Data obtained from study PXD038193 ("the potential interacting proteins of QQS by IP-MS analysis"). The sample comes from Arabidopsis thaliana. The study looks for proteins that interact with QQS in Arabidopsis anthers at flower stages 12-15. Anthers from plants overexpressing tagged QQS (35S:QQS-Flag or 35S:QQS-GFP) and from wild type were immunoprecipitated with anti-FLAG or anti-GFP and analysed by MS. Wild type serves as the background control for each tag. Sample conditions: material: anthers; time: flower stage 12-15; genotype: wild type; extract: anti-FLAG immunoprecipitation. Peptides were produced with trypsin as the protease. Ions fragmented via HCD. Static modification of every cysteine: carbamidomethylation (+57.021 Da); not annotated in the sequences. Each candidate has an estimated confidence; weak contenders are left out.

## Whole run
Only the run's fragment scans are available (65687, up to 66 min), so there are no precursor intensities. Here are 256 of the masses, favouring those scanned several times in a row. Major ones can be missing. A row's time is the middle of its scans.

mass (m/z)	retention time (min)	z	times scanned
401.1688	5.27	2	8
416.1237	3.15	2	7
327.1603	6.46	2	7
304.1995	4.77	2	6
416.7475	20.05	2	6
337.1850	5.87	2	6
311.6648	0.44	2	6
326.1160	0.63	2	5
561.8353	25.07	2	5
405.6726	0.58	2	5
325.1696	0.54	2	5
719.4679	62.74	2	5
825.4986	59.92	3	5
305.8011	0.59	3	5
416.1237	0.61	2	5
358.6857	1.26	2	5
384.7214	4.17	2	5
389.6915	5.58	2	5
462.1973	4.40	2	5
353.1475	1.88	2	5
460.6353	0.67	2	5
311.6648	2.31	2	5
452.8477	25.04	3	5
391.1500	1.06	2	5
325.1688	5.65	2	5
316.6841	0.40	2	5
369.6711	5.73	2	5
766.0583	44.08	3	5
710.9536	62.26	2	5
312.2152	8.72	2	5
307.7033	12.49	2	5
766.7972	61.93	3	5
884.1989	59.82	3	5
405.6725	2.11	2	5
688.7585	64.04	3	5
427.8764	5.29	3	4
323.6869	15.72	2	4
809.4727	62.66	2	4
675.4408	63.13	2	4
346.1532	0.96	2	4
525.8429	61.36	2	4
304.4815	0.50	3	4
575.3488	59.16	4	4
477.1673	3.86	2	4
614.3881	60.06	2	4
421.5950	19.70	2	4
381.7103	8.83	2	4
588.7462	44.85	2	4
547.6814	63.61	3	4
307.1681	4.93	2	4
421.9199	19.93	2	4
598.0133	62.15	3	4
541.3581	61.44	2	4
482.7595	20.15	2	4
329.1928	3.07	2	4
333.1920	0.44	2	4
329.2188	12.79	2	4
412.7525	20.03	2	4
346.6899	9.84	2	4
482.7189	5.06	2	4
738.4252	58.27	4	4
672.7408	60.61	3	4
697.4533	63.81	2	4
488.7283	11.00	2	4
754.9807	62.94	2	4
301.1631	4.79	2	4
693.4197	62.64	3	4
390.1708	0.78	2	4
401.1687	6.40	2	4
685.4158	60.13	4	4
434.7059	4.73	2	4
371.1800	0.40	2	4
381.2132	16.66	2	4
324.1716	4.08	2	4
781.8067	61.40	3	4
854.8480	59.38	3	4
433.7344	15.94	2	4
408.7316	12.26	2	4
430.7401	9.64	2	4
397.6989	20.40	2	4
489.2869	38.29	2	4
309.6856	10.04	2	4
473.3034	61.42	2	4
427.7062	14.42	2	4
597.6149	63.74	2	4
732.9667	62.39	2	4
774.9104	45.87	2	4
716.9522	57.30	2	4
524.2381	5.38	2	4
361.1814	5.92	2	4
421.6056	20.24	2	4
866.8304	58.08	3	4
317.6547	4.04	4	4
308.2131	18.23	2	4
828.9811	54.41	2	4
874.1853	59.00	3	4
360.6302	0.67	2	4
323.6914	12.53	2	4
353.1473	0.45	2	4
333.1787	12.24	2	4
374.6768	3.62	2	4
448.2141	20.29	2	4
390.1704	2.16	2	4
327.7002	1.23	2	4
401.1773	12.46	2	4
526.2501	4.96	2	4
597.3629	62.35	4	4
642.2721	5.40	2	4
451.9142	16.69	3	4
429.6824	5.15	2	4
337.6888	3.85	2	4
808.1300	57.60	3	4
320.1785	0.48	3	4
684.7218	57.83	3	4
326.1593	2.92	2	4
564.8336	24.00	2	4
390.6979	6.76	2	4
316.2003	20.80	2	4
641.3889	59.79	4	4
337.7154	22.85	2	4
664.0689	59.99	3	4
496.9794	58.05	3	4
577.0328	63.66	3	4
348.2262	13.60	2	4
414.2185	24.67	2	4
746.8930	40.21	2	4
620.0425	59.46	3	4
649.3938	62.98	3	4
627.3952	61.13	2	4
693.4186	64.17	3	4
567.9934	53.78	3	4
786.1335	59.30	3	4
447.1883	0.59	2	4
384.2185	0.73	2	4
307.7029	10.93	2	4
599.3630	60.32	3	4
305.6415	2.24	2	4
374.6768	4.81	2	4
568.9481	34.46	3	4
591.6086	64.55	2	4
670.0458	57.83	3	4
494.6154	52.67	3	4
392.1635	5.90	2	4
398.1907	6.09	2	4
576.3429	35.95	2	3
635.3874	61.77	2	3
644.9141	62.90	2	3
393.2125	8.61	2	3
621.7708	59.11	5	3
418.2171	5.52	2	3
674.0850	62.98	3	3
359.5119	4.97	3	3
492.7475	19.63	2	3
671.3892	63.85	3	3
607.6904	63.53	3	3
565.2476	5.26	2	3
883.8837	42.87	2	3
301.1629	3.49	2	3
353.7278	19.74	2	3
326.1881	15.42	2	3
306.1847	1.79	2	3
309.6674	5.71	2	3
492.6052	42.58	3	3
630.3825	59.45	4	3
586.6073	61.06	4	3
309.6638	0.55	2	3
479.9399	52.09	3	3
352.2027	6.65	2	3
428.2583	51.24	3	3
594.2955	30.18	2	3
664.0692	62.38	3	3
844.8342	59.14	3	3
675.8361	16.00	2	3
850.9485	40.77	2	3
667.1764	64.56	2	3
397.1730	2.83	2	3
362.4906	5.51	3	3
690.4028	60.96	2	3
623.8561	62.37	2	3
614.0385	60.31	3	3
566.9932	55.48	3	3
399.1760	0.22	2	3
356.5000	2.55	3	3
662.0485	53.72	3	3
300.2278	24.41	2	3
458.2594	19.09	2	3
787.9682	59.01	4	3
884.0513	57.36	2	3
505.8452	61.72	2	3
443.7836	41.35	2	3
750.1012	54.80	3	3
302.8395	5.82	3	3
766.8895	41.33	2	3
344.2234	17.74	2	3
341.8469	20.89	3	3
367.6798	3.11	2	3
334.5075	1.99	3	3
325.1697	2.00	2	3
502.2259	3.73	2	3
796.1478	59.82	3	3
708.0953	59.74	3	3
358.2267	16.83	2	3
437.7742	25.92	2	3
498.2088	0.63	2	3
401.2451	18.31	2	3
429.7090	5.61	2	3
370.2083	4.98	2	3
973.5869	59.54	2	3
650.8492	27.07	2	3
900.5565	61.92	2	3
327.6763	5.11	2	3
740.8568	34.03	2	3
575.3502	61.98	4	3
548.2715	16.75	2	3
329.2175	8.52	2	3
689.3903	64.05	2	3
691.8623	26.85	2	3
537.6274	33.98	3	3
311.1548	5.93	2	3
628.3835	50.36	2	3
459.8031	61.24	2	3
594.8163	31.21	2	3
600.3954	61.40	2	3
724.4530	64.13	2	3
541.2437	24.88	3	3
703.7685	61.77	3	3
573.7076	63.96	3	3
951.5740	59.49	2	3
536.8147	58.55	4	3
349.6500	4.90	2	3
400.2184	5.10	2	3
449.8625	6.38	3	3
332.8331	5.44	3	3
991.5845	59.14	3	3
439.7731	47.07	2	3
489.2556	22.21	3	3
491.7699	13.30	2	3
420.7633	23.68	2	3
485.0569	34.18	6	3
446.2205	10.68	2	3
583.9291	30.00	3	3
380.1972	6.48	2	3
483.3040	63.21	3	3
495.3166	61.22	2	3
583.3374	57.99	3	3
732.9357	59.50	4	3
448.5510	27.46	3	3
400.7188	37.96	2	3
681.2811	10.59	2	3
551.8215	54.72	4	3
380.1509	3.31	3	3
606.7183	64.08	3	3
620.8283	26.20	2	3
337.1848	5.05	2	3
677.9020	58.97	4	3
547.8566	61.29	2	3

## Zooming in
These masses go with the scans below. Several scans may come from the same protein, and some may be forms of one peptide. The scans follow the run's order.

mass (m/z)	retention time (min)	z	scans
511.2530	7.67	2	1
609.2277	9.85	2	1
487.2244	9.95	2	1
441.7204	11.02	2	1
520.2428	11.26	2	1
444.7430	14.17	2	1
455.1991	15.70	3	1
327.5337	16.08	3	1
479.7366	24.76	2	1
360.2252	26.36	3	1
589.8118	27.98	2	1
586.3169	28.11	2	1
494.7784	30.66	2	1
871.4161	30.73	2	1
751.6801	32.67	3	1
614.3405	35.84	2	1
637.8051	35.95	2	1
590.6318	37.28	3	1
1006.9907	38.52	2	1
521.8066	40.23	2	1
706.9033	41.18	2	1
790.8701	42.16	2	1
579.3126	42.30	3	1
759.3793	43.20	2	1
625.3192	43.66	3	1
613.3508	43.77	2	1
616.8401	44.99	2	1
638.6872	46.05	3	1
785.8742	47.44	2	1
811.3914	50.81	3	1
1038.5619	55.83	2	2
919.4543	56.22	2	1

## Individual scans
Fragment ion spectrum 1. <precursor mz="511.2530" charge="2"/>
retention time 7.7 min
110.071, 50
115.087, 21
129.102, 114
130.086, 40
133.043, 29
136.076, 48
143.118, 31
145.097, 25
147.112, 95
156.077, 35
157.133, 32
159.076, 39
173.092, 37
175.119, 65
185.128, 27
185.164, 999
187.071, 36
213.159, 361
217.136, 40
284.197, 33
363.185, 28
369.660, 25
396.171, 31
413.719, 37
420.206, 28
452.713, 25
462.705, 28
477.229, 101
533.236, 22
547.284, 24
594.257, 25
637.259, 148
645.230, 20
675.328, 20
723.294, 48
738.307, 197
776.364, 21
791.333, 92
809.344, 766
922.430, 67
Top candidate: VIATCGGSEK (confident, 99%)
Protein: NQR (AXX17_At1g43850, A0A178W512)
Fragment ions: {"y1-H2O": 129.102, "y1-NH3": 130.086, "imm(C(cam))": 133.043, "int AT-CO": 145.097, "y1": 147.112, "int IA-CO": 157.133, "int AT": 173.092, "int IA": 185.128, "a2": 185.164, "b2": 213.159, "b3": 284.197, "y3": 363.185, "y7^2": 369.660, "y8-H2O^2": 396.171, "y4": 420.206, "y9-H2O^2": 452.713, "y5": 477.229, "y6": 637.259, "y7": 738.307, "y8-H2O": 791.333, "y8": 809.344, "y9": 922.430}

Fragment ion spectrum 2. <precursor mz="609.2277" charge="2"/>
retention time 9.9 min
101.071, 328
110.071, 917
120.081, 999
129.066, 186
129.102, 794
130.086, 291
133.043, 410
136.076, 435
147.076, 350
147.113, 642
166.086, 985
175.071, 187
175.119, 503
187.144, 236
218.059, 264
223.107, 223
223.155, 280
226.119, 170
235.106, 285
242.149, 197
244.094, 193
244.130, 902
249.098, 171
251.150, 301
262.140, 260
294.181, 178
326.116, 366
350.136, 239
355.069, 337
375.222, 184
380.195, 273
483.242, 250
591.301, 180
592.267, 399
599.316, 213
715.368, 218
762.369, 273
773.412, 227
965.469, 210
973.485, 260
Top candidate: no reliable match

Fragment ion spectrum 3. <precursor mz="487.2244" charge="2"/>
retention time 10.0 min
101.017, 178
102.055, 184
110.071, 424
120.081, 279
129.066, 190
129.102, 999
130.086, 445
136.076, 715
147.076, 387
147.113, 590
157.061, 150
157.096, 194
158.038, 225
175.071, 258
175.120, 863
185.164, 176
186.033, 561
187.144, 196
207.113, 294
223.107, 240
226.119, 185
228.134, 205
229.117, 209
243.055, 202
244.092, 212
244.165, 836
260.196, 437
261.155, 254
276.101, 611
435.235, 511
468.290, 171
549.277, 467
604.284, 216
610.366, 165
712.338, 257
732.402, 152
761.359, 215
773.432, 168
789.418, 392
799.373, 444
Top candidate: SSSYNPYR (confident, 99%)
Protein: AP-4 complex subunit mu (AP4M, Q9SB50)
Fragment ions: {"imm(Y)": 136.076, "a2": 147.076, "b2-H2O": 157.061, "b2": 175.071, "y1": 175.120, "b3-H2O": 244.092, "y3": 435.235, "y4": 549.277, "y5": 712.338, "y6": 799.373}

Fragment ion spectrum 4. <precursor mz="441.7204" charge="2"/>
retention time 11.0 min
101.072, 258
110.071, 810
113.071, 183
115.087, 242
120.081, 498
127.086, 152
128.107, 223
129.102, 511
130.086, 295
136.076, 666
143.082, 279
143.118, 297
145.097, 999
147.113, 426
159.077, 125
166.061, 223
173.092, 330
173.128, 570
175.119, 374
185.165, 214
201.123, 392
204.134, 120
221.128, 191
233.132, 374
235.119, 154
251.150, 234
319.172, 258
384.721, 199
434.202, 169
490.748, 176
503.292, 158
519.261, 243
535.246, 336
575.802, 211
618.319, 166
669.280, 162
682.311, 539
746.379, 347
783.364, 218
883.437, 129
Top candidate: VTFTDSGR (confident, 99%)
Protein: Protein transport protein SEC24 A (SEC24A, Q9SFU0)
Fragment ions: {"imm(F)": 120.081, "a2": 173.128, "y1": 175.119, "b2": 201.123, "y3": 319.172, "y4": 434.202, "y5": 535.246, "y6": 682.311, "y7": 783.364}

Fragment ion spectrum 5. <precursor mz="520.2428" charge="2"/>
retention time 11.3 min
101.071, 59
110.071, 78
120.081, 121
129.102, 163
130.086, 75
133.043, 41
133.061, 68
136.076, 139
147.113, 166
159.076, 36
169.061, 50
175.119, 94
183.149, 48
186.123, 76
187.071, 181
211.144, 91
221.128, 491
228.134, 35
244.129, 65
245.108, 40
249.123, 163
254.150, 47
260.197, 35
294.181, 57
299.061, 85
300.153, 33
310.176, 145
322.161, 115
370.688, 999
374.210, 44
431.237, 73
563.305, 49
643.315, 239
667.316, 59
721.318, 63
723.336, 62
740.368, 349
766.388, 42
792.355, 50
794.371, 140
Top candidate: ASDVNFSSGR (likely, 80%)
Protein: NQR (AXX17_At1g43850, A0A178W512), if the peptide is right
Fragment ions: {"imm(F)": 120.081, "b2": 159.076, "y1": 175.119, "y6": 667.316, "b7": 721.318, "y7": 766.388}

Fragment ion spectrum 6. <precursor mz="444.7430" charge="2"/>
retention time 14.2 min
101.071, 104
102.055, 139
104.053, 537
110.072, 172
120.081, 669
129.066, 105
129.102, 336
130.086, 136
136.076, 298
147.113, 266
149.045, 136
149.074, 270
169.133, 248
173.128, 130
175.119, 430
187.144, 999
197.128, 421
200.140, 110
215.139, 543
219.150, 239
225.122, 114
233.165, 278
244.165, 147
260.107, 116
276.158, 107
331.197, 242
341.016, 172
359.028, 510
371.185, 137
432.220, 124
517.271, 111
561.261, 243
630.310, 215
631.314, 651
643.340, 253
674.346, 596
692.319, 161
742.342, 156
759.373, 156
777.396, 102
Top candidate: TLIEEAGR (probable, 85%)
Protein: AP-4 complex subunit mu (AP4M, Q9SB50)
Fragment ions: {"imm(E)": 102.055, "y1": 175.119, "a2": 187.144, "b2-H2O": 197.128, "b2": 215.139, "y4": 432.220, "y5": 561.261, "y6": 674.346}

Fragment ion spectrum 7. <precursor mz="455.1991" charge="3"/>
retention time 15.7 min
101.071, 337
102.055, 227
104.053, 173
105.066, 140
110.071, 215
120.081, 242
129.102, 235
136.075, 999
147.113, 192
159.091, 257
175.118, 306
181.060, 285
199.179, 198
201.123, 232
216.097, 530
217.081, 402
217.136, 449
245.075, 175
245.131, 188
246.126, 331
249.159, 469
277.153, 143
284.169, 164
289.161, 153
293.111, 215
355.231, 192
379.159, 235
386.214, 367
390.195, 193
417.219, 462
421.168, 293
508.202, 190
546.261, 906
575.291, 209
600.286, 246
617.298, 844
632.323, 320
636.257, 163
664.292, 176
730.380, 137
Top candidate: DEETGAWYQHK (probable, 90%)
Protein: Alpha-amylase 3, chloroplastic (AMY3, Q94A41)
Fragment ions: {"imm(Q)": 101.071, "imm(E)": 102.055, "imm(H)": 110.071, "y1-H2O": 129.102, "imm(Y)": 136.075, "y1": 147.113, "imm(W)": 159.091, "a2": 217.081, "b2": 245.075, "y2": 284.169, "y4": 575.291}

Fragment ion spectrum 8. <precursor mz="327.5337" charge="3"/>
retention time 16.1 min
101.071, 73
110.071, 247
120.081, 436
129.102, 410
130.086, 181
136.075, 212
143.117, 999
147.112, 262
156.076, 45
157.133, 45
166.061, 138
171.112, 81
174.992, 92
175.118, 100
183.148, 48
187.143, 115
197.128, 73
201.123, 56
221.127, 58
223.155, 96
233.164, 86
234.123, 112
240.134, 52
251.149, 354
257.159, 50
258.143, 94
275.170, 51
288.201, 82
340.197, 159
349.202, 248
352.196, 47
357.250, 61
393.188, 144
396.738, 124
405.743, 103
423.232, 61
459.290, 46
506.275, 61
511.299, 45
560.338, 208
Top candidate: GILHTALQK (confident, 99%)
Protein: Alpha-amylase 3, chloroplastic (AMY3, Q94A41)
Fragment ions: {"imm(Q)": 101.071, "imm(H)": 110.071, "y1-H2O": 129.102, "y1-NH3": 130.086, "a2": 143.117, "y1": 147.112, "b2": 171.112, "int LH-CO": 223.155, "int LH": 251.149, "y2-H2O": 257.159, "y2-NH3": 258.143, "y2": 275.170, "y6-H2O^2": 340.197, "y6^2": 349.202, "int LHT": 352.196, "y7-H2O^2": 396.738, "y7^2": 405.743, "int LHTA": 423.232, "y4": 459.290, "y5": 560.338}

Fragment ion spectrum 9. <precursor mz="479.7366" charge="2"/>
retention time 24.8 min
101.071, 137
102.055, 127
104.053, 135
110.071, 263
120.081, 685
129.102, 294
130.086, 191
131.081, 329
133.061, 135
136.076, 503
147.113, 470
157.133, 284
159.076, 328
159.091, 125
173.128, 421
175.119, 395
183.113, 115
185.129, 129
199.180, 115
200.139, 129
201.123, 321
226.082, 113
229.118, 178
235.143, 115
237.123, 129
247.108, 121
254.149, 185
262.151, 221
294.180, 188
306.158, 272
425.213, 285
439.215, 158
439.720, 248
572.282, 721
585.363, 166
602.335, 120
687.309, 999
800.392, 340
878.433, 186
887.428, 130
Top candidate: ASLDFYSR (confident, 99%)
Protein: Lactoylglutathione lyase (At1g08110, Q8H0V3)
Fragment ions: {"imm(F)": 120.081, "a2": 131.081, "imm(Y)": 136.076, "b2": 159.076, "int SL-CO": 173.128, "y1": 175.119, "int SL-H2O": 183.113, "int SL": 201.123, "int LD": 229.118, "b3-H2O": 254.149, "y2": 262.151, "y3": 425.213, "y4": 572.282, "y5": 687.309, "y6": 800.392, "y7": 887.428}

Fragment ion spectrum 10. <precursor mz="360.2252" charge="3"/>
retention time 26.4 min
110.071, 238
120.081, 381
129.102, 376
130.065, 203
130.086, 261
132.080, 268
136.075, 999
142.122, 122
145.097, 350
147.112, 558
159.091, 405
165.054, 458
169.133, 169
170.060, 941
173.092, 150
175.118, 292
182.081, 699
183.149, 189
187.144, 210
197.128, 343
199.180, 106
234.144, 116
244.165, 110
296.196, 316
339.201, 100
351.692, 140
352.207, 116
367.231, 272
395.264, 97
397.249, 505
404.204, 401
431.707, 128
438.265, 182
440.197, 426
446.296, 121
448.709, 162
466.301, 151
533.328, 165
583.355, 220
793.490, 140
Top candidate: LTAPLHVLSK (confident, 99%)
Protein: WD-40 repeat-containing protein MSI3 (MSI3, O22469)
Fragment ions: {"imm(H)": 110.071, "y1-H2O": 129.102, "y1-NH3": 130.086, "y1": 147.112, "a2": 187.144, "b2-H2O": 197.128, "y2": 234.144, "y7^2": 397.249, "y4": 446.296, "y5": 583.355, "y7": 793.490}

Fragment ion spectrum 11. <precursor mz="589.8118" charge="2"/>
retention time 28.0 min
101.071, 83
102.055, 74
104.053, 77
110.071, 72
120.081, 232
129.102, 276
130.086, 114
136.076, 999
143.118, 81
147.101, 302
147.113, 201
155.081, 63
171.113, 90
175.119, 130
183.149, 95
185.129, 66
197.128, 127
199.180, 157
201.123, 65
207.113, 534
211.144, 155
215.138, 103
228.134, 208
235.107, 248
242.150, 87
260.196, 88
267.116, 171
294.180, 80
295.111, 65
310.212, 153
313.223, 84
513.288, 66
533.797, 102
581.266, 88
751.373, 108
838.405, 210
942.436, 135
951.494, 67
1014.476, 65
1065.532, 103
Top candidate: IGGLSGIYNER (confident, 99%)
Protein: Lariat debranching enzyme (DBR1, Q94K01)
Fragment ions: {"imm(E)": 102.055, "imm(Y)": 136.076, "a2": 143.118, "b2": 171.113, "y1": 175.119, "b3": 228.134, "y4": 581.266, "y6": 751.373, "y7": 838.405, "y8": 951.494, "y10": 1065.532}

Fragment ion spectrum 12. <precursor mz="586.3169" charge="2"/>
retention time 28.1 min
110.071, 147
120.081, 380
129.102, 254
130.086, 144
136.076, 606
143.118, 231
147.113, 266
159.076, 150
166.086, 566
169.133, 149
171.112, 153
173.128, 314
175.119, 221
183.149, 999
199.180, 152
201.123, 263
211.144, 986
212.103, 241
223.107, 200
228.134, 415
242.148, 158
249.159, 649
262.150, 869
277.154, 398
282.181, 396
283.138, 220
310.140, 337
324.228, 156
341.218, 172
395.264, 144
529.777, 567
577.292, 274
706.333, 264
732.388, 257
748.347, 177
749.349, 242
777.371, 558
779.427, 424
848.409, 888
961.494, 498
Top candidate: LPLAAESLDSR (confident, 99%)
Protein: Protein transport protein SEC24 A (SEC24A, Q9SFU0)
Fragment ions: {"int SL-CO": 173.128, "y1": 175.119, "a2": 183.149, "int SL": 201.123, "b2": 211.144, "y2": 262.150, "int PLA": 282.181, "b3": 324.228, "b4": 395.264, "y10^2": 529.777, "y5": 577.292, "y6": 706.333, "y7": 777.371, "y8": 848.409, "y9": 961.494}

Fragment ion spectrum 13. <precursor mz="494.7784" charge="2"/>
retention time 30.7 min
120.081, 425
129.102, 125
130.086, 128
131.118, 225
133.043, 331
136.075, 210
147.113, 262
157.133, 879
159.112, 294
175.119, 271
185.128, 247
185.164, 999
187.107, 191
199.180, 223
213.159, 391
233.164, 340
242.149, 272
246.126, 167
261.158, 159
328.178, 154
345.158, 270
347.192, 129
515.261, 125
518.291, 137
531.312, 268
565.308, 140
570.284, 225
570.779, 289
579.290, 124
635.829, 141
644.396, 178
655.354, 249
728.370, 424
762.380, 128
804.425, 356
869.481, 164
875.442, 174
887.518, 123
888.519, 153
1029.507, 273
Top candidate: ALCLALAEK (confident, 99%)
Protein: NQR (AXX17_At1g43850, A0A178W512)
Fragment ions: {"y1-H2O": 129.102, "y1-NH3": 130.086, "imm(C(cam))": 133.043, "y1": 147.113, "a2": 157.133, "b2": 185.128, "b3": 345.158, "y3": 347.192, "y5": 531.312, "y6": 644.396, "y7": 804.425}
Probable co-eluting peptide: LVLQCTLHETIR/3 at m/z 494.94, with y1 175.119, b2 213.159, y4 518.291, y5 655.354, y7 869.481, y8 1029.507

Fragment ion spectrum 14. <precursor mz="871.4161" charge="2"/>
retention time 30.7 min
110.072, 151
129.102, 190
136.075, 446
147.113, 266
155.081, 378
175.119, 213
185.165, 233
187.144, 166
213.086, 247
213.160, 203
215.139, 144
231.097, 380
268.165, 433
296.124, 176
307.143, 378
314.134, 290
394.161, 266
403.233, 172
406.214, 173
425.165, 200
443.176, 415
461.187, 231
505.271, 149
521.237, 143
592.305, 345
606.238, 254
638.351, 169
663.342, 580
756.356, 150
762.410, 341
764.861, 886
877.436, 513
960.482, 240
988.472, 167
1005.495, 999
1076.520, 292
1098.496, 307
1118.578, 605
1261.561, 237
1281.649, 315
Top candidate: ETTEYIQDVASTTAGR (confident, 99%)
Protein: Uncharacterized protein (At1g04670, A0A178WIB5)
Fragment ions: {"imm(Y)": 136.075, "y1": 175.119, "b2-H2O": 213.086, "b2": 231.097, "b3-H2O": 314.134, "int TEY": 394.161, "b4-H2O": 443.176, "b4": 461.187, "y5": 505.271, "y6": 592.305, "b5-H2O": 606.238, "y7": 663.342, "y8": 762.410, "y9": 877.436, "y10-NH3": 988.472, "y10": 1005.495, "y11": 1118.578, "y12": 1281.649}

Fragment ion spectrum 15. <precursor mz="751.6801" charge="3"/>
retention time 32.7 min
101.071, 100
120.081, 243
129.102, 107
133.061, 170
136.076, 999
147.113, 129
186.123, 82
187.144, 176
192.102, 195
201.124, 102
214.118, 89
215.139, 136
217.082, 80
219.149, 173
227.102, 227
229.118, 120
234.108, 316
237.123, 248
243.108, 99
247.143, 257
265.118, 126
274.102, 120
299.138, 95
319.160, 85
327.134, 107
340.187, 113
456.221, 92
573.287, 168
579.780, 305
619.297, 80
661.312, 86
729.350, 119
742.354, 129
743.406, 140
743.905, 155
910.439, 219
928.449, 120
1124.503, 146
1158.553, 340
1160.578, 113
Top candidate: YTGGQVYYYPGFQSSVHGDK (probable, 90%)
Protein: Protein transport protein SEC24 A (SEC24A, Q9SFU0)
Fragment ions: {"imm(Q)": 101.071, "imm(F)": 120.081, "y1-H2O": 129.102, "imm(Y)": 136.076, "y1": 147.113, "a2": 237.123, "int GGQ": 243.108, "b2": 265.118, "int YY-CO": 299.138, "y3": 319.160, "int YY": 327.134, "y4": 456.221, "y11^2": 579.780, "y12^2": 661.312, "y7": 729.350, "y11": 1158.553}

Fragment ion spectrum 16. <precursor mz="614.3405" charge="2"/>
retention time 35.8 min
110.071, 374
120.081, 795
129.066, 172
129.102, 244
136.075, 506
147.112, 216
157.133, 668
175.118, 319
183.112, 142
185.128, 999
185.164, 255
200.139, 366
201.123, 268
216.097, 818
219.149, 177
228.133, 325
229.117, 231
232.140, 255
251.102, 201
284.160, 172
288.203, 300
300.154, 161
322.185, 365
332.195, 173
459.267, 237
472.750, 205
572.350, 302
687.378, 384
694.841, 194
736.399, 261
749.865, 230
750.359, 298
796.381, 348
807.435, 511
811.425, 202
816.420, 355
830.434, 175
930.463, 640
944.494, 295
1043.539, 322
Top candidate: LALNEDLNIGR (confident, 99%)
Protein: AP-4 complex subunit mu (AP4M, Q9SB50)
Fragment ions: {"a2": 157.133, "y1": 175.118, "b2": 185.128, "y2": 232.140, "y4": 459.267, "y5": 572.350, "y6": 687.378, "y7": 816.420, "y8": 930.463, "y9": 1043.539}

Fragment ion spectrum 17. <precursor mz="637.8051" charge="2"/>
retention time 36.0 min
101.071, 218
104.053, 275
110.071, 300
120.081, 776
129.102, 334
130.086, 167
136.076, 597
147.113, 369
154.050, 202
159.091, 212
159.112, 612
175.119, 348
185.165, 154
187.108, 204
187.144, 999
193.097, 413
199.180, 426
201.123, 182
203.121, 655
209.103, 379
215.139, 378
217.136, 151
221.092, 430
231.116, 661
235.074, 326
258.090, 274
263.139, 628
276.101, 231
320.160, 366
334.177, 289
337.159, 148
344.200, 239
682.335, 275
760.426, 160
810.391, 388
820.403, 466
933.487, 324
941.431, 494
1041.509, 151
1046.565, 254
Top candidate: GYIMQQTMFR (confident, 99%)
Protein: Lactoylglutathione lyase (At1g08110, Q8H0V3)
Fragment ions: {"imm(Q)": 101.071, "imm(M)": 104.053, "imm(F)": 120.081, "imm(Y)": 136.076, "y1": 175.119, "a2": 193.097, "b2": 221.092, "b3": 334.177, "y5": 682.335, "y6": 810.391, "y7": 941.431}

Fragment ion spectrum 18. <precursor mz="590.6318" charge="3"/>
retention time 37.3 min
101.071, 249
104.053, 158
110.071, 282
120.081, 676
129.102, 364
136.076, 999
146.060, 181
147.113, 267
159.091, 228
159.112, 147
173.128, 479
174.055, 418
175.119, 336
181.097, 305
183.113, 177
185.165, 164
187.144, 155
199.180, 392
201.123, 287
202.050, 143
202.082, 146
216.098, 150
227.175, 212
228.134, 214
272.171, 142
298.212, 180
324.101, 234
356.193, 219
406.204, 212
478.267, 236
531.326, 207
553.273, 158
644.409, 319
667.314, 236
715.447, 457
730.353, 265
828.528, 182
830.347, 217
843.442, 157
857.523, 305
Top candidate: IIYAGVNASDVNFSSGR (probable, 90%)
Protein: NQR (AXX17_At1g43850, A0A178W512)
Fragment ions: {"imm(F)": 120.081, "imm(Y)": 136.076, "y1": 175.119, "a2": 199.180, "b2": 227.175, "int AGV": 228.134, "y4": 406.204, "y5": 553.273, "y6": 667.314}

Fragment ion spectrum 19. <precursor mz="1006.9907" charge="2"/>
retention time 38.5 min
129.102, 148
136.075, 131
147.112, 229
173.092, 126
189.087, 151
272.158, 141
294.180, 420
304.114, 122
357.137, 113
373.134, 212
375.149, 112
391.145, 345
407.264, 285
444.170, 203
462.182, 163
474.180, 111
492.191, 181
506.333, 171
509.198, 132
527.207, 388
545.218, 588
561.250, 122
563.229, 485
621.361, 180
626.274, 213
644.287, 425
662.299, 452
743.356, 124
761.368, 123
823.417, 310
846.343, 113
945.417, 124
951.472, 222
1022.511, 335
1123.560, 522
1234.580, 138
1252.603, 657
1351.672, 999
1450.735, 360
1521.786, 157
Top candidate: TSSDTAVVETAQSDDVIFK (confident, 99%)
Protein: Alpha-amylase 3, chloroplastic (AMY3, Q94A41)
Fragment ions: {"y1-H2O": 129.102, "y1": 147.112, "int TA": 173.092, "b2": 189.087, "int TAV": 272.158, "y2": 294.180, "int SDT": 304.114, "b4-H2O": 373.134, "int SDTA": 375.149, "b4": 391.145, "y3": 407.264, "b5-H2O": 474.180, "b5": 492.191, "y4": 506.333, "b6-H2O": 545.218, "b6": 563.229, "y5": 621.361, "b7-H2O": 644.287, "b7": 662.299, "b8-H2O": 743.356, "b8": 761.368, "y7": 823.417, "y8": 951.472, "y9": 1022.511, "y10": 1123.560, "y11-H2O": 1234.580, "y11": 1252.603, "y12": 1351.672, "y13": 1450.735, "y14": 1521.786}

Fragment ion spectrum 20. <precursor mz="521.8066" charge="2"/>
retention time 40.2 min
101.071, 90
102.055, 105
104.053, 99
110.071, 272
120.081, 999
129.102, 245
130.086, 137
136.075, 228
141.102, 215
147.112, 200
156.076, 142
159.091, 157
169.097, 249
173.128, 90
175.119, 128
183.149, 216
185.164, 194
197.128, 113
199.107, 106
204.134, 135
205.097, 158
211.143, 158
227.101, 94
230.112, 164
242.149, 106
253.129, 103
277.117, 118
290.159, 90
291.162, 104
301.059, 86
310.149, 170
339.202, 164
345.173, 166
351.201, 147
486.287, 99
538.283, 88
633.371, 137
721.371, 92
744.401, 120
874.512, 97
Top candidate: APLQLPIGPH (confident, 99%)
Protein: NQR (AXX17_At1g43850, A0A178W512)
Fragment ions: {"imm(Q)": 101.071, "imm(H)": 110.071, "a2": 141.102, "y1": 156.076, "b2": 169.097, "y2": 253.129, "y3": 310.149, "int PLQ": 339.202, "y9^2": 486.287, "y6": 633.371, "y7-NH3": 744.401, "y8": 874.512}

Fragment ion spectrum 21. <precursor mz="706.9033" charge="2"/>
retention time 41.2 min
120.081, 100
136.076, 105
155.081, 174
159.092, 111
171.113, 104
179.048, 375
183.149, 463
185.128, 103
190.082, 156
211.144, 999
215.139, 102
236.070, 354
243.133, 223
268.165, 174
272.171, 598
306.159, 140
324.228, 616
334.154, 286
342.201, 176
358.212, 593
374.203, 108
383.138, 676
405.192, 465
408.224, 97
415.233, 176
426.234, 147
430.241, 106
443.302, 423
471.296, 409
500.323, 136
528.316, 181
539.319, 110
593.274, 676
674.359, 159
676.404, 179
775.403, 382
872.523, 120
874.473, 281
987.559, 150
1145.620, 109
Top candidate: PGLSALVTGGASGIGR (probable, 90%)
Protein: NQR (AXX17_At1g43850, A0A178W512)
Fragment ions: {"b2": 155.081, "b3": 268.165, "b5-H2O": 408.224, "b5": 426.234, "b6": 539.319, "y8": 674.359, "y9": 775.403, "y10": 874.473, "y11": 987.559, "y13": 1145.620}

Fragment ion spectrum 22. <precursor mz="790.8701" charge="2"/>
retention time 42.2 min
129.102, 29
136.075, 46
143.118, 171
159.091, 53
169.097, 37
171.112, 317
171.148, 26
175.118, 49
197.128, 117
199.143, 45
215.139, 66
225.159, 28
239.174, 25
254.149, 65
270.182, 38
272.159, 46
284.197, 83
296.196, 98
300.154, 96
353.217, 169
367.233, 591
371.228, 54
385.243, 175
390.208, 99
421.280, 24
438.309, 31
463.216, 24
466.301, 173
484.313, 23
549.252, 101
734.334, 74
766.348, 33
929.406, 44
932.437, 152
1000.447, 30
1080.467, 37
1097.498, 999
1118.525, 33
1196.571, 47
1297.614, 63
Top candidate: GLEYWPTPMEETK (probable, 90%)
Protein: NQR (AXX17_At1g43850, A0A178W512)
Fragment ions: {"y1-H2O": 129.102, "imm(Y)": 136.075, "a2": 143.118, "imm(W)": 159.091, "b2": 171.112, "a3": 272.159, "b3": 300.154, "b4": 463.216, "y6": 734.334, "y8": 932.437, "y9": 1118.525}

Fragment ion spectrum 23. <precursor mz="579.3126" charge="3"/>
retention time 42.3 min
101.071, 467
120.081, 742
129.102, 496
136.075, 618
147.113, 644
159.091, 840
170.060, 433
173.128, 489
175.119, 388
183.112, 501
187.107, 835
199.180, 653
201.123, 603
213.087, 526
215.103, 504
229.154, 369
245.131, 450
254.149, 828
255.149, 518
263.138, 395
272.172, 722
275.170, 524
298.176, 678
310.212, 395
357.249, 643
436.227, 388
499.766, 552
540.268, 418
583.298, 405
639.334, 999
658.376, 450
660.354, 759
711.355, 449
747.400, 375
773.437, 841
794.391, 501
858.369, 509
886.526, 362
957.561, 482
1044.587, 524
Top candidate: VPLVDDVPDNGNLIGAK (probable, 90%)
Protein: Alpha-amylase 3, chloroplastic (AMY3, Q94A41)
Fragment ions: {"y1-H2O": 129.102, "y1": 147.113, "y2-NH3": 201.123, "y3": 275.170, "b3": 310.212, "y10^2": 499.766, "b6": 639.334}
Probable co-eluting peptide: ISALLIDDGLK/2 at m/z 579.34, with y6 660.354, y7 773.437, y8 886.526, y9 957.561, y10 1044.587

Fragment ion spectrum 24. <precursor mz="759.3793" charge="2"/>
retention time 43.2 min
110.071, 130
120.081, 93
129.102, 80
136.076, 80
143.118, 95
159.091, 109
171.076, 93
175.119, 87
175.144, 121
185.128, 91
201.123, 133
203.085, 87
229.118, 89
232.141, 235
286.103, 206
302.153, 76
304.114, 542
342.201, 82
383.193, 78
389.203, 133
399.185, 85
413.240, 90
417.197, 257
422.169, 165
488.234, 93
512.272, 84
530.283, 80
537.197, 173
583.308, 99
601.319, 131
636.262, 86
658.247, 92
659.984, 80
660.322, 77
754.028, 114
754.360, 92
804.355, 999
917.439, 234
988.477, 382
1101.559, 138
Top candidate: STDLLALPAVDCDK (confident, 99%)
Protein: Protein transport protein SEC24 A (SEC24A, Q9SFU0)
Fragment ions: {"y1-H2O": 129.102, "b2-H2O": 171.076, "int LA": 185.128, "int DL-CO": 201.123, "int DL": 229.118, "b3-H2O": 286.103, "b3": 304.114, "int DLL": 342.201, "int PAVD": 383.193, "a4": 389.203, "b4-H2O": 399.185, "int DLLA": 413.240, "b4": 417.197, "y3": 422.169, "b5-H2O": 512.272, "b5": 530.283, "y4": 537.197, "b6-H2O": 583.308, "b6": 601.319, "y5": 636.262, "int PAVDCD": 658.247, "y7": 804.355, "y8": 917.439, "y9": 988.477, "y10": 1101.559}

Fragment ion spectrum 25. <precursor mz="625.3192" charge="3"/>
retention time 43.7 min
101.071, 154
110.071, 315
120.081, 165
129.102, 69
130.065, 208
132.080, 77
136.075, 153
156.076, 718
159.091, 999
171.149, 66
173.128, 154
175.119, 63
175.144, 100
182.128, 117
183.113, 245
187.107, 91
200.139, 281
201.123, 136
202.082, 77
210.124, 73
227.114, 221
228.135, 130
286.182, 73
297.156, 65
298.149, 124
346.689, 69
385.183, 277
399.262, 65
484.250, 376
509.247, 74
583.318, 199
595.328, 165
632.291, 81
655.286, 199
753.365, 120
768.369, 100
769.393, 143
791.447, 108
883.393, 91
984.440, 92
Top candidate: VHTSVAPVVTDLGEMYR (confident, 98%)
Protein: Protein transport protein SEC24 A (SEC24A, Q9SFU0)
Fragment ions: {"imm(H)": 110.071, "imm(Y)": 136.075, "y1": 175.119, "b7^2": 346.689, "b6": 595.328, "y5": 655.286, "y6": 768.369, "b8": 791.447, "y7": 883.393, "y8": 984.440}

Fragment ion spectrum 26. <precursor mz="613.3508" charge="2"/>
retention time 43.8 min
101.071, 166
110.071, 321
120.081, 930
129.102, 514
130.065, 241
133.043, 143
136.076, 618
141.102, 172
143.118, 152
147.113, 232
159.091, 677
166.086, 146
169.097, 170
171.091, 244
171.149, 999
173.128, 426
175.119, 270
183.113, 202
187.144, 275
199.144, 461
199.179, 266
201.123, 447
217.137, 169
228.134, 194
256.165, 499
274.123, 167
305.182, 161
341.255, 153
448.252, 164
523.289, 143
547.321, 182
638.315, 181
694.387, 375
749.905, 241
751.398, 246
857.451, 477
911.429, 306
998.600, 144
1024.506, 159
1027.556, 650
Top candidate: VVGLYFVATTR (confident, 99%)
Protein: AP-4 complex subunit mu (AP4M, Q9SB50)
Fragment ions: {"imm(F)": 120.081, "imm(Y)": 136.076, "a2": 171.149, "y1": 175.119, "b2": 199.144, "b3": 256.165, "y4": 448.252, "y5": 547.321, "y6": 694.387, "y7": 857.451, "y9": 1027.556}
Probable co-eluting peptide: VTLCLDFATGK/2 at m/z 612.82, with y1 147.113, b2 201.123, y3 305.182, y5 523.289, y6 638.315, y7 751.398, y8 911.429, y9 1024.506

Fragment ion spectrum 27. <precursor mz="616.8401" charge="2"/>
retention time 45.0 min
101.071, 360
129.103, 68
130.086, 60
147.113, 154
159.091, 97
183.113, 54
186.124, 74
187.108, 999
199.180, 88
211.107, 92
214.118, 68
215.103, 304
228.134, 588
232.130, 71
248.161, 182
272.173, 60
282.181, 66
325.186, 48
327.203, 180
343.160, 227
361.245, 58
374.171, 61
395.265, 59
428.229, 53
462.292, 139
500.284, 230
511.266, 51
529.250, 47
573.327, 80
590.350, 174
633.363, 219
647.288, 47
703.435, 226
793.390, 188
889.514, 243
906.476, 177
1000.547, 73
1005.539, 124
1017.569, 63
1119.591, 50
Top candidate: INVLCPEFIK (confident, 99%)
Protein: NQR (AXX17_At1g43850, A0A178W512)
Fragment ions: {"y1-H2O": 129.103, "y1-NH3": 130.086, "y1": 147.113, "b2-NH3": 211.107, "b2": 228.134, "b3": 327.203, "int PEF": 374.171, "y5": 633.363, "y6": 793.390, "y7": 906.476, "y8": 1005.539, "y9": 1119.591}
Probable co-eluting peptide: DVQWLQTITK/2 at m/z 616.34, with b2 215.103, y2 248.161, b3 343.160, y3 361.245, y4 462.292, y5 590.350, y6 703.435, y7 889.514, y8 1017.569

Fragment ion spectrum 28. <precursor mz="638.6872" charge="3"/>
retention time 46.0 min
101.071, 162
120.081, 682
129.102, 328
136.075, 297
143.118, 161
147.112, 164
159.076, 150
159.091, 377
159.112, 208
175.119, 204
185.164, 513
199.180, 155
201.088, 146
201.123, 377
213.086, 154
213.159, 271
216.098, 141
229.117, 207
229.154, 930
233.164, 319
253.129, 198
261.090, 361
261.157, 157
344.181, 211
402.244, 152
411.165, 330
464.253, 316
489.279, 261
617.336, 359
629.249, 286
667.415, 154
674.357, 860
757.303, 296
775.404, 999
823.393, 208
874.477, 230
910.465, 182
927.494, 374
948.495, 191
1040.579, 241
Compared with scan 21, this peptide measures about 501.25 Da heavier. Recurring here: scan 21's y8, y9 and y10. Shifted by that mass: scan 21's b5 to 927.494 (b9 here), b6 to 1040.579 (b10 here).
Top candidate: MEIKPGLSALVTGGASGIGR (probable, 90%)
Protein: NQR (AXX17_At1g43850, A0A178W512)
Fragment ions: {"y1": 175.119, "int TGG": 216.098, "b2": 261.090, "y4": 402.244, "b9^2": 464.253, "y5": 489.279, "y7": 617.336, "y8": 674.357, "y9": 775.404, "y10": 874.477, "b9-NH3": 910.465, "b9": 927.494, "b10": 1040.579}

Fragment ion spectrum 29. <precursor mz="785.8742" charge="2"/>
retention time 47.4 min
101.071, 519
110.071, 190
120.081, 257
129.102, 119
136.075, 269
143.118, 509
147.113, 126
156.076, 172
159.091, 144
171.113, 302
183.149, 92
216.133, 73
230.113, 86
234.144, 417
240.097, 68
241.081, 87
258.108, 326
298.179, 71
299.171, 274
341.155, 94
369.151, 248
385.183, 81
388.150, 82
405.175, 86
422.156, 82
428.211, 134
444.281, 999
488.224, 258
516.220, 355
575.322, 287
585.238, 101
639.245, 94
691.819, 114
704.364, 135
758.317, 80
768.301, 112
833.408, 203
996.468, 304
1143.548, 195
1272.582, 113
Top candidate: GLQEFYEEMPISK (confident, 99%)
Protein: Alpha-amylase 3, chloroplastic (AMY3, Q94A41)
Fragment ions: {"imm(Q)": 101.071, "imm(F)": 120.081, "y1-H2O": 129.102, "imm(Y)": 136.075, "a2": 143.118, "y1": 147.113, "b2": 171.113, "y2-H2O": 216.133, "int QE-CO": 230.113, "y2": 234.144, "int QE-H2O": 240.097, "int QE": 258.108, "b3": 299.171, "int QEF": 405.175, "int YEE": 422.156, "b4": 428.211, "y4": 444.281, "y5": 575.322, "y11-H2O^2": 691.819, "y6": 704.364, "y7": 833.408, "y8": 996.468, "y9": 1143.548, "y10": 1272.582}

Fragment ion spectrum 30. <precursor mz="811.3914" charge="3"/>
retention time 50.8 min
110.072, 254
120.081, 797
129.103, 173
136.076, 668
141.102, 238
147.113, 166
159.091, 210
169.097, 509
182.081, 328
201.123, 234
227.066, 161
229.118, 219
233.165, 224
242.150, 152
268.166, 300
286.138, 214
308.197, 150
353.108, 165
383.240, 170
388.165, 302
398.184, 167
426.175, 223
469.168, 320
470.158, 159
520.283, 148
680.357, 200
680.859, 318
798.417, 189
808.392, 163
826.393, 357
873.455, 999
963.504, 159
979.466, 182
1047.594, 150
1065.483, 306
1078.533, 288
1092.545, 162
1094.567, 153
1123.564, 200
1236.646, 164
Top candidate: EDGNAEAPPIFNVDGVNYFHVK (possible, 60%)
Protein: AP-4 complex subunit mu (AP4M, Q9SB50), if the peptide is right
Fragment ions: {"imm(H)": 110.072, "imm(F)": 120.081, "y1-H2O": 129.103, "imm(Y)": 136.076, "y1": 147.113, "b2-H2O": 227.066, "int PPI": 308.197, "y3": 383.240, "b5-H2O": 469.168, "y15^2": 873.455, "y8": 963.504, "y9": 1078.533}

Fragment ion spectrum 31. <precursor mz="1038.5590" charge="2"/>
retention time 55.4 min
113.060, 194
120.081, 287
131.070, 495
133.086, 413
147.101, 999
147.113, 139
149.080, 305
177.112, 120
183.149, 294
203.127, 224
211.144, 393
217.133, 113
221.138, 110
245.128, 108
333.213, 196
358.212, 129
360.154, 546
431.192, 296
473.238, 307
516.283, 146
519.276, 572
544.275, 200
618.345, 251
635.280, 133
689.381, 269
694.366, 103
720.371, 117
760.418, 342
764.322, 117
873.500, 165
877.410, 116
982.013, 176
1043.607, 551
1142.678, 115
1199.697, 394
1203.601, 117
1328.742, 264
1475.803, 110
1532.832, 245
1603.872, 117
Top candidate: LPFDAGFEGVGLIAAVGESVK (confident, 99%)
Protein: NQR (AXX17_At1g43850, A0A178W512)
Fragment ions: {"imm(F)": 120.081, "y1": 147.113, "a2": 183.149, "b2": 211.144, "int PF-CO": 217.133, "int PF": 245.128, "y3": 333.213, "b3": 358.212, "int PFD": 360.154, "int PFDA": 431.192, "b4": 473.238, "a5": 516.283, "y5": 519.276, "b5": 544.275, "y6": 618.345, "int PFDAGF": 635.280, "y7": 689.381, "y8": 760.418, "y9": 873.500, "b8": 877.410, "y20^2": 982.013, "y11": 1043.607, "y12": 1142.678, "y13": 1199.697, "b12": 1203.601, "y14": 1328.742, "y15": 1475.803, "y16": 1532.832, "y17": 1603.872}

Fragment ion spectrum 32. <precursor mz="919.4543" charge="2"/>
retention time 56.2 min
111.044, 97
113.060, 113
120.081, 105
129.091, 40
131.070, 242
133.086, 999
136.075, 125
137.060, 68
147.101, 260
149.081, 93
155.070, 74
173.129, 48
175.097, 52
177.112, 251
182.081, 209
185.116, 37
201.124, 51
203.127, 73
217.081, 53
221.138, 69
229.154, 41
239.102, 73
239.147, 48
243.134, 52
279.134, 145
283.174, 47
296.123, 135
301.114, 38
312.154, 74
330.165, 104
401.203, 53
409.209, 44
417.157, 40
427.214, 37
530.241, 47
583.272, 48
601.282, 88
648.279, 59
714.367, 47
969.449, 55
Top candidate: TDLAEAIDASILESIGGY (confident, 99%)
Protein: NQR (AXX17_At1g43850, A0A178W512)
Fragment ions: {"imm(Y)": 136.075, "y1": 182.081, "b2": 217.081, "y2": 239.102, "y3": 296.123, "b3-H2O": 312.154, "b3": 330.165, "b4": 401.203, "y4": 409.209, "b5": 530.241, "b6-H2O": 583.272, "b6": 601.282, "b7": 714.367, "b10-H2O": 969.449}

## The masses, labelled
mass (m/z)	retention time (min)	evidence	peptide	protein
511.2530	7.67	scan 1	VIATCGGSEK	NQR (A0A178W512)
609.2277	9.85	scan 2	unknown	-
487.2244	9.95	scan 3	SSSYNPYR	AP4M
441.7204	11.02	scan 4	VTFTDSGR	SEC24A
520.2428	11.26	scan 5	ASDVNFSSGR (uncertain)	NQR (A0A178W512), if the peptide is right
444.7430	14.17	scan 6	TLIEEAGR	AP4M
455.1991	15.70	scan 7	DEETGAWYQHK	AMY3
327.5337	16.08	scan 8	GILHTALQK	AMY3
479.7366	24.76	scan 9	ASLDFYSR	At1g08110
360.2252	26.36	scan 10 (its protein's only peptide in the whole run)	LTAPLHVLSK	MSI3 (rests on one peptide)
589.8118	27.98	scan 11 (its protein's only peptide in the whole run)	IGGLSGIYNER	DBR1 (rests on one peptide)
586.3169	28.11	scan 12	LPLAAESLDSR	SEC24A
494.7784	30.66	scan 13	ALCLALAEK	NQR (A0A178W512)
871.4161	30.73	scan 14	ETTEYIQDVASTTAGR	Uncharacterized protein (A0A178WIB5)
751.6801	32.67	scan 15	YTGGQVYYYPGFQSSVHGDK	SEC24A
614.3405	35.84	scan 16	LALNEDLNIGR	AP4M
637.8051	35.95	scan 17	GYIMQQTMFR	At1g08110
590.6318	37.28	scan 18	IIYAGVNASDVNFSSGR	NQR (A0A178W512)
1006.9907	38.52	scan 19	TSSDTAVVETAQSDDVIFK	AMY3
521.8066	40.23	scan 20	APLQLPIGPH	NQR (A0A178W512)
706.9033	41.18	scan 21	PGLSALVTGGASGIGR	NQR (A0A178W512)
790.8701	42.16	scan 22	GLEYWPTPMEETK	NQR (A0A178W512)
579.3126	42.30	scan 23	VPLVDDVPDNGNLIGAK	AMY3
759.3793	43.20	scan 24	STDLLALPAVDCDK	SEC24A
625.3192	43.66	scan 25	VHTSVAPVVTDLGEMYR	SEC24A
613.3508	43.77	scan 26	VVGLYFVATTR	AP4M
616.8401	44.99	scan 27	INVLCPEFIK	NQR (A0A178W512)
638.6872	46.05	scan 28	MEIKPGLSALVTGGASGIGR	NQR (A0A178W512)
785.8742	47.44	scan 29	GLQEFYEEMPISK	AMY3
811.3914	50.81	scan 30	EDGNAEAPPIFNVDGVNYFHVK (uncertain)	AP4M, if the peptide is right
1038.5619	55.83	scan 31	LPFDAGFEGVGLIAAVGESVK	NQR (A0A178W512)
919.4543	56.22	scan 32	TDLAEAIDASILESIGGY	NQR (A0A178W512)

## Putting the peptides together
- Scans 1, 13, 18, 20, 21, 22, 27, 28, 31 and 32: 10 peptides of NQR (AXX17_At1g43850, A0A178W512). These scans cover residues 1-29, 192-219, 250-262, 308-317, 323-339, 348-368 and 455-464 of its 629 residues. Scan 5 may belong here too.
- Scans 3, 6, 16 and 26: 4 peptides of AP-4 complex subunit mu (AP4M, Q9SB50). These scans cover residues 64-74, 228-238, 304-311 and 429-436 of its 451 residues. Scan 30 may belong here too.
- Scans 4, 12, 15, 24 and 25: 5 peptides of Protein transport protein SEC24 A (SEC24A, Q9SFU0). These scans cover residues 382-389, 652-671, 711-724, 761-777 and 914-924 of its 1038 residues.
- Scans 7, 8, 19, 23 and 29: 5 peptides of Alpha-amylase 3, chloroplastic (AMY3, Q94A41). These scans cover residues 67-85, 195-205, 211-227, 258-270 and 734-742 of its 887 residues.
- Scans 9 and 17: 2 peptides of Lactoylglutathione lyase (At1g08110, Q8H0V3). These scans cover residues 25-34 and 40-47 of its 185 residues.